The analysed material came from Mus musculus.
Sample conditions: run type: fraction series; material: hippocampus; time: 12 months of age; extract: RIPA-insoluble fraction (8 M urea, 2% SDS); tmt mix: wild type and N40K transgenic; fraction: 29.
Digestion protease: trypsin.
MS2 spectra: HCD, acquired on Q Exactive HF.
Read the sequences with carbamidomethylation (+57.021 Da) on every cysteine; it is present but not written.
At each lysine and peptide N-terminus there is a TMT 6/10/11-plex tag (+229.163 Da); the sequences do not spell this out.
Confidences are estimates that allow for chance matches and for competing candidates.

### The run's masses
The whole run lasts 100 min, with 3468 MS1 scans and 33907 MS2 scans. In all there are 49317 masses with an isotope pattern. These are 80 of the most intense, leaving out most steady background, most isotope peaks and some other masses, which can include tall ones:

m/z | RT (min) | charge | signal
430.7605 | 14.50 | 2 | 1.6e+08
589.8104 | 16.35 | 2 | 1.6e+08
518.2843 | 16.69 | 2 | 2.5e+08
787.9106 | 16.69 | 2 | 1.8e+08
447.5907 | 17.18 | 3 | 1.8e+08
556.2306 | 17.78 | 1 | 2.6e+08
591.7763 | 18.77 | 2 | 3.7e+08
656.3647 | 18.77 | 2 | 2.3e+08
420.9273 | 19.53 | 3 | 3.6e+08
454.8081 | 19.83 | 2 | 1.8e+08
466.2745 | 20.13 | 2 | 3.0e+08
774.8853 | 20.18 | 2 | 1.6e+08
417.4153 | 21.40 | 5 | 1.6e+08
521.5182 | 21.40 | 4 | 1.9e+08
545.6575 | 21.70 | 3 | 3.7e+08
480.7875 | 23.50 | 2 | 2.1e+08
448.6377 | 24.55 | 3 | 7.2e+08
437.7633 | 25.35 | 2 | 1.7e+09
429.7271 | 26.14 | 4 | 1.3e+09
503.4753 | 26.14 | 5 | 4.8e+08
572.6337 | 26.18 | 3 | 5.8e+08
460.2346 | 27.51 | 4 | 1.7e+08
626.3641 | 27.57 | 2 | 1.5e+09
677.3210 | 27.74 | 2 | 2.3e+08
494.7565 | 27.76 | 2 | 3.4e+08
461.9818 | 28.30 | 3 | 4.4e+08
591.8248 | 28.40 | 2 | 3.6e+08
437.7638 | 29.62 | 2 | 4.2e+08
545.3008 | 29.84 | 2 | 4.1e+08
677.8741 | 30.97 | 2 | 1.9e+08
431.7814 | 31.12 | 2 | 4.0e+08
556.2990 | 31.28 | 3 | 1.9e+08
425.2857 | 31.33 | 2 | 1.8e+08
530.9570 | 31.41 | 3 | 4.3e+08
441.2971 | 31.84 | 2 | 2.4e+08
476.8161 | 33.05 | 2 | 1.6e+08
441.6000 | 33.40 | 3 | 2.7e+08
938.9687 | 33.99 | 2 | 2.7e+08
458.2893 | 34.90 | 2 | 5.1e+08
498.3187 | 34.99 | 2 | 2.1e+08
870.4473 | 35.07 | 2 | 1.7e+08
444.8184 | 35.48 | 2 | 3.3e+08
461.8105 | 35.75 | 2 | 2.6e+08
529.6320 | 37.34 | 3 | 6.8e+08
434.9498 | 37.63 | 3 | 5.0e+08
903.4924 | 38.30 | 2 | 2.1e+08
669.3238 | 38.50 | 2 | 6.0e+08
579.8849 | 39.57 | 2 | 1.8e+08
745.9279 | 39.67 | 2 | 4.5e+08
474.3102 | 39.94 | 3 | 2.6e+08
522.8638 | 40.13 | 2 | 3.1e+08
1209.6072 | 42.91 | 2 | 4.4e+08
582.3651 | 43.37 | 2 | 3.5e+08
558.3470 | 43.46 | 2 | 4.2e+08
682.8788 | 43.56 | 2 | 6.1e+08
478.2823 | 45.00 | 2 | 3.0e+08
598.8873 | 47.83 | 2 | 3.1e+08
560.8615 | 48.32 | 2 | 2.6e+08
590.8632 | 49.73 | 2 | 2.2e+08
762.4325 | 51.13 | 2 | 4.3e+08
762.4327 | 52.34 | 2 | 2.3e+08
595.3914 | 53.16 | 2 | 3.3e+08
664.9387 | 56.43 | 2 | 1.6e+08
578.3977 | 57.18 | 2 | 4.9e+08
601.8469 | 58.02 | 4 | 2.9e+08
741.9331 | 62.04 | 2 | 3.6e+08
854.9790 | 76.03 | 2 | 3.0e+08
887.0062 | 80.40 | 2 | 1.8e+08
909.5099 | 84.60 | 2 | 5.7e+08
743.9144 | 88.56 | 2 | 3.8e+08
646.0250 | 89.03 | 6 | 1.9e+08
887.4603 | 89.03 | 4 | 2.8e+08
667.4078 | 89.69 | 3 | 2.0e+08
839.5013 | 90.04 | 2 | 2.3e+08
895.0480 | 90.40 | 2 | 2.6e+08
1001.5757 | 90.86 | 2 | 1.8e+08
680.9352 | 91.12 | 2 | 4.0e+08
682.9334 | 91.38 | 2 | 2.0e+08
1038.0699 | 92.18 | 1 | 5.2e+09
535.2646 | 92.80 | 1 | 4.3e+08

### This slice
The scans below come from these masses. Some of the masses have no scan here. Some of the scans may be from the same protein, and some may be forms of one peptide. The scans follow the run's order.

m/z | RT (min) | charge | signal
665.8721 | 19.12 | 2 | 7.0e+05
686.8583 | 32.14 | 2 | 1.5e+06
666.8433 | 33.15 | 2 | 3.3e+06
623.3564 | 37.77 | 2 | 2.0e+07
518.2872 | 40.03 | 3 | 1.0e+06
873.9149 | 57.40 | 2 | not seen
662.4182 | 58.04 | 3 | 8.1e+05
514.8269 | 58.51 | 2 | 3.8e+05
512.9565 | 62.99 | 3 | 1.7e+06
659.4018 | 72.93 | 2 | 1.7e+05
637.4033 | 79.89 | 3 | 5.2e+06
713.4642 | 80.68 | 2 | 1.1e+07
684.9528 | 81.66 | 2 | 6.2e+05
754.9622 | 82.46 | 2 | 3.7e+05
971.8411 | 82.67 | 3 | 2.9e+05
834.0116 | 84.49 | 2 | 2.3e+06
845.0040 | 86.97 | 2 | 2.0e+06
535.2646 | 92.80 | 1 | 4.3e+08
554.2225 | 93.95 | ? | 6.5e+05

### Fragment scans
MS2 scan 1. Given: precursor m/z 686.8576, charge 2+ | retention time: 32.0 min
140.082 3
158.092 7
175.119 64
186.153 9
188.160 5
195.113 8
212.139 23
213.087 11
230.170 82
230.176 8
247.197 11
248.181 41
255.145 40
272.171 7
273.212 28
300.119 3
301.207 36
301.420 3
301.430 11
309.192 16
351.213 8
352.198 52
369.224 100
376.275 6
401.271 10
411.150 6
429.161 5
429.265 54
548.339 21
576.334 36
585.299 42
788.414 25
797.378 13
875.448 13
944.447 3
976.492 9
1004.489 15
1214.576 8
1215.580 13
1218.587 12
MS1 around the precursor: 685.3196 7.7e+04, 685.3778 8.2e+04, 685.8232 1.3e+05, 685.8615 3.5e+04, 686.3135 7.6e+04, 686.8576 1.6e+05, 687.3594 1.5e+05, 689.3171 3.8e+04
Annotation:
* 158.092 = y1-NH3
* 175.119 = y1
* 195.113 = internal PP
* 213.087 = internal PD
* 230.170 = intact tag
* 255.145 = y2-NH3
* 272.171 = y2
* 273.212 = a1
* 300.119 = internal PDS
* 301.207 = b1
* 351.213 = y3-H2O
* 352.198 = y3-NH3
* 369.224 = y3
* 401.271 = a2
* 429.161 = internal PDSE
* 429.265 = b2
* 548.339 = a3
* 576.334 = b3
* 585.299 = y5
* 788.414 = b5
* 797.378 = y7
* 875.448 = b6
* 944.447 = y8
* 976.492 = a7
* 1004.489 = b7
Candidate sequences:
* AQFPDSEPPR, near certain, 99%

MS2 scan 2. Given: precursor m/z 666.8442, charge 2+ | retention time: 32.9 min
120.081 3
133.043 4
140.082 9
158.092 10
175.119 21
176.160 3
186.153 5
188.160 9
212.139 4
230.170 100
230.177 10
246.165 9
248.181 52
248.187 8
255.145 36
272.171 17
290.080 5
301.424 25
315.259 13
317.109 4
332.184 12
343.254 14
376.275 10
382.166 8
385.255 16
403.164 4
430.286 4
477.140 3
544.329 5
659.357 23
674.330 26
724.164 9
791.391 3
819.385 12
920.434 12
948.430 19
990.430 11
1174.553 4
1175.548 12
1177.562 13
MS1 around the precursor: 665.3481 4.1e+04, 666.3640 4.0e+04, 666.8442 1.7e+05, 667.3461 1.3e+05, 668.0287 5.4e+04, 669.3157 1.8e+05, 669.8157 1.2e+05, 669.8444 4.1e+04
Annotation:
* 133.043 = imm(C(cam))
* 158.092 = y1-NH3
* 175.119 = y1
* 230.170 = intact tag
* 255.145 = y2-NH3
* 272.171 = y2
* 315.259 = a1
* 317.109 = internal SND
* 343.254 = b1
* 385.255 = y3
* 403.164 = internal CEL
* 430.286 = b2
* 477.140 = internal SNDC
* 544.329 = b3
* 659.357 = b4
* 674.330 = y5
* 791.391 = a5
* 819.385 = b5
* 920.434 = a6
* 948.430 = b6
* 990.430 = y8
Candidate sequences:
* ISNDCELPR, near certain, 99%

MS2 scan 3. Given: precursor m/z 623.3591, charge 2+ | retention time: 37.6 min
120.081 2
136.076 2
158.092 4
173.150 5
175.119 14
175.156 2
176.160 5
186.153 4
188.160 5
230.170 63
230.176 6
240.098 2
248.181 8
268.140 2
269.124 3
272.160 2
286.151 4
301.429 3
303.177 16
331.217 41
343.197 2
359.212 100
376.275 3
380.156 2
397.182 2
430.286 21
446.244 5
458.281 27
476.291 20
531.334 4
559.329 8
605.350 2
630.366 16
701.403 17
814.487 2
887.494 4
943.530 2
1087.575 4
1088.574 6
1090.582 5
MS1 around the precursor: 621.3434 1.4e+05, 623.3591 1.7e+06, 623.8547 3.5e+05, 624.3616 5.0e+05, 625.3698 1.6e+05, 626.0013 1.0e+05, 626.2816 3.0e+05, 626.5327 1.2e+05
Annotation:
* 158.092 = y1-NH3
* 175.119 = y1
* 230.170 = intact tag
* 272.160 = internal SLA
* 286.151 = y2-NH3
* 303.177 = y2
* 331.217 = a1
* 343.197 = internal SLAA
* 359.212 = b1
* 446.244 = b2
* 531.334 = a3
* 559.329 = b3
* 630.366 = b4
* 701.403 = b5
* 814.487 = b6
* 887.494 = y8
* 943.530 = b7
Candidate sequences:
* ESLAAIEQR, very likely, 90%

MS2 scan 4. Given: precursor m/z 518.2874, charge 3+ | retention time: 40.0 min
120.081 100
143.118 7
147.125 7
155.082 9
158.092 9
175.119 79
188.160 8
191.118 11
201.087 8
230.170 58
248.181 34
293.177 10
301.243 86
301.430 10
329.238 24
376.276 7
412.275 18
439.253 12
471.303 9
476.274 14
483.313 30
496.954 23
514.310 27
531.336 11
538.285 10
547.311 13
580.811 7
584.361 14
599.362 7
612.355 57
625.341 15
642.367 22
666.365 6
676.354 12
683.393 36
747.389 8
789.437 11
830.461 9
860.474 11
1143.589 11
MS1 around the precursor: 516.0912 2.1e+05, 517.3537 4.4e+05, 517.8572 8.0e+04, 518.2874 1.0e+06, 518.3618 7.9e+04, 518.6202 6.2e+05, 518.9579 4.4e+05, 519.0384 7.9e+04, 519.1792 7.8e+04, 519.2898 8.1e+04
Annotation:
* 120.081 = imm(F)
* 158.092 = y1-NH3
* 175.119 = y1
* 201.087 = internal AE
* 230.170 = intact tag
* 301.243 = a1
* 329.238 = b1
* 412.275 = b2-CH4SO
* 439.253 = y7++
* 476.274 = b2
* 483.313 = b3-CH4SO
* 496.954 = precursor-CH4SO+++
* 514.310 = y4-NH3
* 531.336 = y4
* 547.311 = b3
* 612.355 = b4-CH4SO
* 642.367 = y5-NH3
* 676.354 = b4
* 683.393 = b5-CH4SO
* 747.389 = b5
* 789.437 = y6-NH3
* 830.461 = b6-CH4SO
* 860.474 = y7-NH3
Candidate sequences:
* VM[+15.9949]AEAFQSLRR, near certain, 99%

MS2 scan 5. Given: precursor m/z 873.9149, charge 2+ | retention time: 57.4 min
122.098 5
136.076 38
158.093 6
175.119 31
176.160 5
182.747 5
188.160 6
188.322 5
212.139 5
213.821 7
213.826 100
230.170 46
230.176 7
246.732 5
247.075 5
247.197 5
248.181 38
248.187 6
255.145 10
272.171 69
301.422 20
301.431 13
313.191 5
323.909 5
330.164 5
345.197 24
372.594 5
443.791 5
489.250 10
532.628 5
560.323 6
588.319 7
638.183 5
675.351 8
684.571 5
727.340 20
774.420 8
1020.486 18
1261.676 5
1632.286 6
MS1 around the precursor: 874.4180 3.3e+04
Annotation:
* 136.076 = imm(Y)
* 158.093 = y1-NH3
* 175.119 = y1
* 230.170 = intact tag
* 247.075 = internal MD
* 255.145 = y2-NH3
* 272.171 = y2
* 345.197 = b1
* 489.250 = b3
* 560.323 = a4
* 588.319 = b4
* 675.351 = b5
* 727.340 = y5
* 774.420 = b6
* 1020.486 = b8
Candidate sequences:
* DGSVSVMDYYEPR, near certain, 99%

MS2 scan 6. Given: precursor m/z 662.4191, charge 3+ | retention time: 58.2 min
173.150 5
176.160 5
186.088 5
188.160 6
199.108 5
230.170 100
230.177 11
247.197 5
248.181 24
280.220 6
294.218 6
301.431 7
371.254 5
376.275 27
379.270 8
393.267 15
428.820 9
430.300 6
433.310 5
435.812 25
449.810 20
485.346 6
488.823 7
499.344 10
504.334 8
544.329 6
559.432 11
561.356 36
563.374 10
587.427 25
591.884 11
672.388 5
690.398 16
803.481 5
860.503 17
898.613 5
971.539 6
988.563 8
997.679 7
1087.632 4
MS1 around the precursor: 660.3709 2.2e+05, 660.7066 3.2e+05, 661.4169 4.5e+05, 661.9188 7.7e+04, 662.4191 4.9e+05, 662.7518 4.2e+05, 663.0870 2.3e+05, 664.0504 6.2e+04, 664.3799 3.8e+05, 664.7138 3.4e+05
Annotation:
* 186.088 = internal QG
* 199.108 = internal PT
* 230.170 = intact tag
* 294.218 = b1++
* 376.275 = y1
* 393.267 = b3++
* 449.810 = b4++
* 499.344 = b5++
* 504.334 = y2
* 559.432 = a1
* 561.356 = y3
* 563.374 = b6++
* 587.427 = b1
* 591.884 = b7++
* 672.388 = y4-H2O
* 690.398 = y4
* 803.481 = y5
* 860.503 = y6
* 898.613 = b4
* 971.539 = y7-NH3
* 988.563 = y7
* 997.679 = b5
* 1087.632 = y8
Candidate sequences:
* KPTLVQGLEGQK, near certain, 99%

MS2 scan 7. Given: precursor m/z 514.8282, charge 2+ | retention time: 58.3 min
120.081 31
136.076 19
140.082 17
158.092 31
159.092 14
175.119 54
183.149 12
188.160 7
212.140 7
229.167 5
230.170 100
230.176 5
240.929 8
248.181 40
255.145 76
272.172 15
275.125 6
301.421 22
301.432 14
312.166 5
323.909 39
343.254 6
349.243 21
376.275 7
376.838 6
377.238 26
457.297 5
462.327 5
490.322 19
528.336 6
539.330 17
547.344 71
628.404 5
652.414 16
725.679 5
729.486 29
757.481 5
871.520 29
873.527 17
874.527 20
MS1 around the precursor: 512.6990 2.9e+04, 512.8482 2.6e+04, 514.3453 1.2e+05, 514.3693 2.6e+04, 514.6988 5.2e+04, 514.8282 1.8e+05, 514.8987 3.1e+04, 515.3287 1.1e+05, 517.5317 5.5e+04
Annotation:
* 120.081 = imm(F)
* 158.092 = y1-NH3
* 175.119 = y1
* 230.170 = intact tag
* 255.145 = y2-NH3
* 272.172 = y2
* 349.243 = a1
* 377.238 = b1
* 462.327 = a2
* 490.322 = b2
* 539.330 = y5
* 547.344 = b3
* 652.414 = y6
* 729.486 = a5
* 757.481 = b5
Candidate sequences:
* FIGPLPR, near certain, 99%

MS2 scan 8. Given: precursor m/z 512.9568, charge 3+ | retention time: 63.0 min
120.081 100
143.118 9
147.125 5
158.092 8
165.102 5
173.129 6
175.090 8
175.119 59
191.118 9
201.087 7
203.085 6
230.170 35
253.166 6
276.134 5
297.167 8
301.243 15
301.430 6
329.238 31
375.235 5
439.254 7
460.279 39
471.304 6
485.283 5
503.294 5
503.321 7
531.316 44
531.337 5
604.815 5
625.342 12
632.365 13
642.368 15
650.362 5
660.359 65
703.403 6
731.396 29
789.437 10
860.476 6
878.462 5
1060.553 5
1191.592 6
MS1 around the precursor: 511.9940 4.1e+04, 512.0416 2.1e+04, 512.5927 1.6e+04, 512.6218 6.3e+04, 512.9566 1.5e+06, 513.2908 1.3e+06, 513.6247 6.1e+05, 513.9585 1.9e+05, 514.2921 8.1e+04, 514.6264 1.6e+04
Compared with scan 4, this peptide measures about 15.99 Da lighter. Recurring here: that scan's b1, y1, y4 and y7++. Shifted by that mass: scan 4's b2 to 460.279, b3 to 531.316, b4 to 660.359, b5 to 731.396.
Annotation:
* 120.081 = imm(F)
* 158.092 = y1-NH3
* 175.090 = internal MA-CO
* 175.119 = y1
* 201.087 = internal AE
* 203.085 = internal MA
* 230.170 = intact tag
* 276.134 = internal FQ
* 301.243 = a1
* 329.238 = b1
* 439.254 = y7++
* 460.279 = b2
* 485.283 = internal QSLR
* 503.321 = a3
* 531.316 = b3
* 531.337 = y4
* 604.815 = y10++
* 632.365 = a4
* 642.368 = y5-NH3
* 660.359 = b4
* 703.403 = a5
* 731.396 = b5
* 789.437 = y6-NH3
* 860.476 = y7-NH3
* 878.462 = b6
* 1060.553 = y9-NH3
* 1191.592 = y10-NH3
Candidate sequences:
* VMAEAFQSLRR, near certain, 99%

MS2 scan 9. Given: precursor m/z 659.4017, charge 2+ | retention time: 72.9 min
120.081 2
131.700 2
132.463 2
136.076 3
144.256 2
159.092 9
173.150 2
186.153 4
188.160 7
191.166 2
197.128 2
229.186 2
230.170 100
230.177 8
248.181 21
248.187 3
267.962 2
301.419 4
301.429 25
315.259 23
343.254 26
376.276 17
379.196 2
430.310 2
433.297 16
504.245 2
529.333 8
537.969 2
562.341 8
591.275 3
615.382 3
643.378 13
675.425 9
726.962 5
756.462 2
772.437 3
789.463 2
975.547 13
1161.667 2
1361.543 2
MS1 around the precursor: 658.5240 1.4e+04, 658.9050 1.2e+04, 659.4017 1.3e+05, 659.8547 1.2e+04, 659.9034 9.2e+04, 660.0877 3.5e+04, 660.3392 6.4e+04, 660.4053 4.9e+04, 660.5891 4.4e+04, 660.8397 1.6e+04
Annotation:
* 159.092 = imm(W)
* 230.170 = intact tag
* 315.259 = a1
* 343.254 = b1
* 376.276 = y1
* 433.297 = y2
* 529.333 = b2
* 562.341 = y3
* 615.382 = a3
* 643.378 = b3
* 675.425 = y4
* 756.462 = b4
* 772.437 = y5-NH3
* 789.463 = y5
* 975.547 = y6
Candidate sequences:
* IWNLEGK, near certain, 99%

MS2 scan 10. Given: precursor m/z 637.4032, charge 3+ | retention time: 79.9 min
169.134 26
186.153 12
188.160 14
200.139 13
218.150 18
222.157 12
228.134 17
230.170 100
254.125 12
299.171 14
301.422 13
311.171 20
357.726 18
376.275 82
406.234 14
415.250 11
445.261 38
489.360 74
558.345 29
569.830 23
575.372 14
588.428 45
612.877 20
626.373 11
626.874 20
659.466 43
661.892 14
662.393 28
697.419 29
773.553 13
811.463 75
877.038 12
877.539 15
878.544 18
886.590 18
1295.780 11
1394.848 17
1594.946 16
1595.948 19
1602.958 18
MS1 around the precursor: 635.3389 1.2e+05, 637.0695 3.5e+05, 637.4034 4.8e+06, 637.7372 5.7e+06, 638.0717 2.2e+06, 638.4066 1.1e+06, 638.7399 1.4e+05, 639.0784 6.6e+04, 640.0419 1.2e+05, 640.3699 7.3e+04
Annotation:
* 200.139 = internal NL-CO
* 228.134 = internal NL
* 230.170 = intact tag
* 299.171 = internal NLA
* 311.171 = internal NPV
* 357.726 = b5++
* 376.275 = y1
* 406.234 = b6-NH3++
* 445.261 = b3
* 489.360 = y2
* 558.345 = b4
* 569.830 = b9++
* 588.428 = y3
* 626.373 = b10++
* 659.466 = y4
* 661.892 = b11++
* 697.419 = b5-NH3
* 811.463 = b6-NH3
* 886.590 = y6
Candidate sequences:
* GSALRNPVNLAVLK, near certain, 99%

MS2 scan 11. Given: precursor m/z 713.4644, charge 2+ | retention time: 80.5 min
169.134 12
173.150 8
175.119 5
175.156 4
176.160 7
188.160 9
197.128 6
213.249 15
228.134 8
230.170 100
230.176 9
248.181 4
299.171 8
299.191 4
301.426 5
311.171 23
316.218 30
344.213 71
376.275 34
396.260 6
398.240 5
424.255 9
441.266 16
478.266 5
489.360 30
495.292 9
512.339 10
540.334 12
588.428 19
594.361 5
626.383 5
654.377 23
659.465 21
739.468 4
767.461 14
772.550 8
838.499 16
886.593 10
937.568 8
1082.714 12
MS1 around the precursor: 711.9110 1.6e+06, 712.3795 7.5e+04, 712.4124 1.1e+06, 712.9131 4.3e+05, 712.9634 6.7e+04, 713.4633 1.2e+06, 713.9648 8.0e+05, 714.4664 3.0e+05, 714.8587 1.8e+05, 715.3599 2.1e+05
Against scan 10, the neutral mass is about 484.27 Da lighter. The peaks in common include scan 10's y1, y2, y3, y4 and y6.
Annotation:
* 169.134 = internal PV-CO
* 197.128 = internal PV
* 228.134 = internal NL
* 230.170 = intact tag
* 299.171 = internal NLA
* 311.171 = internal PVN
* 316.218 = a1
* 344.213 = b1
* 376.275 = y1
* 398.240 = internal VNLA
* 424.255 = internal PVNL
* 441.266 = b2
* 489.360 = y2
* 495.292 = internal PVNLA
* 512.339 = a3
* 540.334 = b3
* 588.428 = y3
* 594.361 = internal PVNLAV
* 626.383 = a4
* 654.377 = b4
* 659.465 = y4
* 739.468 = a5
* 767.461 = b5
* 772.550 = y5
* 838.499 = b6
* 886.593 = y6
* 937.568 = b7
* 1082.714 = y8
Candidate sequences:
* NPVNLAVLK, near certain, 99%

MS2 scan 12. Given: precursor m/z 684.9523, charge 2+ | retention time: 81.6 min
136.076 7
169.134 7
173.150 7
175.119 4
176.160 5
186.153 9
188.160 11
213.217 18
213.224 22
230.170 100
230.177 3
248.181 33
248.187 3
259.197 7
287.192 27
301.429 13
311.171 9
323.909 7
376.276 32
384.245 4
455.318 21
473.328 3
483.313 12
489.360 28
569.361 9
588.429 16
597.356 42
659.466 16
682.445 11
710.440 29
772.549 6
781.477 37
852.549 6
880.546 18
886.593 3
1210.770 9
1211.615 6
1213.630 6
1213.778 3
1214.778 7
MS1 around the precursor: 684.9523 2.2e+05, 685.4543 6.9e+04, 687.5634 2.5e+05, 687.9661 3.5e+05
Annotation:
* 230.170 = intact tag
* 259.197 = a1
* 287.192 = b1
* 311.171 = internal PVN
* 376.276 = y1
* 384.245 = b2
* 455.318 = a3
* 483.313 = b3
* 489.360 = y2
* 569.361 = a4
* 588.429 = y3
* 597.356 = b4
* 659.466 = y4
* 682.445 = a5
* 710.440 = b5
* 772.549 = y5
* 781.477 = b6
* 852.549 = a7
* 880.546 = b7
* 886.593 = y6
Candidate sequences:
* GPVNLAVLK, near certain, 99%

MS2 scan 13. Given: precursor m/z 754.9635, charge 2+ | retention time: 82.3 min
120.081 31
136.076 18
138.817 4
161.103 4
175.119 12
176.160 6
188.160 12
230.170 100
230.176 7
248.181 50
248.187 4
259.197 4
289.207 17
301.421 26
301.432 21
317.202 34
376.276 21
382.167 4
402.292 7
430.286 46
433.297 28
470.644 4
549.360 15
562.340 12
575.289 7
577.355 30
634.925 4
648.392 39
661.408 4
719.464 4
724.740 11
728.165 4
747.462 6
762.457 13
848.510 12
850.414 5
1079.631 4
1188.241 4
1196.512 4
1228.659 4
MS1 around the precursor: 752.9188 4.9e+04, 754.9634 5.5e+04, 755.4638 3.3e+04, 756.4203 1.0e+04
Annotation:
* 120.081 = imm(F)
* 230.170 = intact tag
* 289.207 = a1
* 317.202 = b1
* 376.276 = y1
* 402.292 = a2
* 430.286 = b2
* 433.297 = y2
* 549.360 = a3
* 562.340 = y3
* 577.355 = b3
* 648.392 = b4
* 661.408 = y4
* 719.464 = a5
* 747.462 = b5
* 762.457 = y5
* 848.510 = b6
* 1079.631 = y8
Candidate sequences:
* SLFAVTVEGK, very likely, 90%

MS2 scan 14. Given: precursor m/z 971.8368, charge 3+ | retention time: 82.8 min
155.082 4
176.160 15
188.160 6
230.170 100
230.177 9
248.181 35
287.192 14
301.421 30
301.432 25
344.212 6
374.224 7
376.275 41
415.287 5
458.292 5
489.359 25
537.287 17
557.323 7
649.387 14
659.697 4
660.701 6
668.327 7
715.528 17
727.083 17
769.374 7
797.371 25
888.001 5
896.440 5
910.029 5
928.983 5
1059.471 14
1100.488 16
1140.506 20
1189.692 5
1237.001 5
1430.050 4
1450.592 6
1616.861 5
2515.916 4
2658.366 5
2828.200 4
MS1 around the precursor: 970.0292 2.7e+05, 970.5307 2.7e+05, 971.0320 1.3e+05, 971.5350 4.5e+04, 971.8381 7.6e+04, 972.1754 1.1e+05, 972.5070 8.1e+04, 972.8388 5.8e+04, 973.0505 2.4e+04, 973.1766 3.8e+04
Annotation:
* 230.170 = intact tag
* 287.192 = b1
* 374.224 = b2
* 376.275 = y1
* 489.359 = y2
* 537.287 = b3
* 668.327 = b4
* 715.528 = y4
* 769.374 = a5
* 797.371 = b5
* 896.440 = b6
* 1140.506 = b8
* 1189.692 = y8
Candidate sequences:
* GSYMEVEDNRSQVETEDLILK, near certain, 99%

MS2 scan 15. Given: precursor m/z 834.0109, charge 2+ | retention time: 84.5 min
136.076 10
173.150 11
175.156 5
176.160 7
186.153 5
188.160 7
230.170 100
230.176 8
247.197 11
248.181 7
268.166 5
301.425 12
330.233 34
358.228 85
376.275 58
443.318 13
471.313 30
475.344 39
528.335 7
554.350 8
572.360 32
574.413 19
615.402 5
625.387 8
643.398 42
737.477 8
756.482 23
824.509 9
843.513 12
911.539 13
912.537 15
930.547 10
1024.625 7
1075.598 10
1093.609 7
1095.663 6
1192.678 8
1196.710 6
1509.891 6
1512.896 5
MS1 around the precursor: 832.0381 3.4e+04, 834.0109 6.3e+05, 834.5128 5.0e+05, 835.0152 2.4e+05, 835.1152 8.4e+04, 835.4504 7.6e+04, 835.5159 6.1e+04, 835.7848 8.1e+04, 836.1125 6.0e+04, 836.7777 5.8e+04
Annotation:
* 136.076 = imm(Y)
* 230.170 = intact tag
* 330.233 = a1
* 358.228 = b1
* 376.275 = y1
* 443.318 = a2
* 471.313 = b2
* 475.344 = y2
* 554.350 = b3-H2O
* 572.360 = b3
* 574.413 = y3
* 615.402 = a4
* 625.387 = b4-H2O
* 643.398 = b4
* 737.477 = y4
* 756.482 = b5
* 824.509 = y5
* 843.513 = b6
* 911.539 = y6
* 912.537 = b7-H2O
* 930.547 = b7
* 1024.625 = y7
* 1075.598 = b8-H2O
* 1093.609 = b8
* 1095.663 = y8
* 1192.678 = b9
* 1196.710 = y9
Candidate sequences:
* QITALSSYVVK, near certain, 99%

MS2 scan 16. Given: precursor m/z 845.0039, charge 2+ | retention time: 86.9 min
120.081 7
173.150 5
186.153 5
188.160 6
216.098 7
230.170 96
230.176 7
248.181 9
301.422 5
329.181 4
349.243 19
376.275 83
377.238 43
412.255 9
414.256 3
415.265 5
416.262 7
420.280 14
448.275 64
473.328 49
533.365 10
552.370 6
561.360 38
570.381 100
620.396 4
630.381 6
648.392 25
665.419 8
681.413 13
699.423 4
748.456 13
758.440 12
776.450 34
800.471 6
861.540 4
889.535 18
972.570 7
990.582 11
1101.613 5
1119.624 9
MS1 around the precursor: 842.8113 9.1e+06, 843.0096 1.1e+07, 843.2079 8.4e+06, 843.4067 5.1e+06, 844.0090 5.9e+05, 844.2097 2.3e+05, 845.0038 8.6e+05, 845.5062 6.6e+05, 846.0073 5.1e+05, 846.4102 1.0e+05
Annotation:
* 120.081 = imm(F)
* 216.098 = internal SQ
* 230.170 = intact tag
* 329.181 = internal LSQ
* 349.243 = a1
* 376.275 = y1
* 377.238 = b1
* 420.280 = a2
* 448.275 = b2
* 473.328 = y2
* 533.365 = a3
* 552.370 = y3-H2O
* 561.360 = b3
* 570.381 = y3
* 620.396 = a4
* 630.381 = b4-H2O
* 648.392 = b4
* 681.413 = y4-H2O
* 699.423 = y4
* 748.456 = a5
* 758.440 = b5-H2O
* 776.450 = b5
* 800.471 = y5
* 861.540 = a6
* 889.535 = b6
* 972.570 = b7-H2O
* 990.582 = b7
* 1101.613 = b8-H2O
* 1119.624 = b8
Candidate sequences:
* FALSQLTEPPK, near certain, 99%

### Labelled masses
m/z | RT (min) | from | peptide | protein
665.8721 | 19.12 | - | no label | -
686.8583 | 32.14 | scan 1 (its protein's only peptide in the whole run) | AQFPDSEPPR | Bcr (rests on one peptide)
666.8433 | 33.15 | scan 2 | ISNDCELPR | Scn2a
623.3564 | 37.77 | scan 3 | ESLAAIEQR | Scn2a (or a close relative)
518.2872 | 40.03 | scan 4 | VM[+15.9949]AEAFQSLRR | Gria1
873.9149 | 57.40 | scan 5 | DGSVSVMDYYEPR | Cd109
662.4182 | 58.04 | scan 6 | KPTLVQGLEGQK | Herc2
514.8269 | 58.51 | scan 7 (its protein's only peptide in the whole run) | FIGPLPR | Usp47 (rests on one peptide)
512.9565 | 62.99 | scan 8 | VMAEAFQSLRR | Gria1
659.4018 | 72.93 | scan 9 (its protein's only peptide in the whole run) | IWNLEGK | Nup37 (rests on one peptide)
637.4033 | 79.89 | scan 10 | GSALRNPVNLAVLK | a variant or close relative of Gria1
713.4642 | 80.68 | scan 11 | NPVNLAVLK | a variant or close relative of Gria1
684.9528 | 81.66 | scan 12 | GPVNLAVLK | Gria1
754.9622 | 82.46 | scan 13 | SLFAVTVEGK | Herc2
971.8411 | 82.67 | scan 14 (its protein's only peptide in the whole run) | GSYMEVEDNRSQVETEDLILK | Aqp4 (rests on one peptide)
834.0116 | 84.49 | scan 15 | QITALSSYVVK | Herc2
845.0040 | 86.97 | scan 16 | FALSQLTEPPK | Gria1
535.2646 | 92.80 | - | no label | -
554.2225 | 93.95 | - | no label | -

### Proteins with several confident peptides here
- Scans 2 and 3: 2 peptides of Sodium channel protein type 2 subunit alpha (Scn2a, B1AWN6). These scans cover residues 20-28 and 915-923 of its 2006 residues. 1 of the peptides could also come from a close relative.
- Scans 4, 8, 10, 11, 12 and 16: 5 peptides of Glutamate receptor 1 (Gria1, P23818) or of its close relatives.
- Scans 6, 13 and 15: 3 peptides of E3 ubiquitin-protein ligase HERC2 (Herc2, Q4U2R1). These scans cover residues 3004-3013, 3039-3049 and 3300-3311 of its 4836 residues.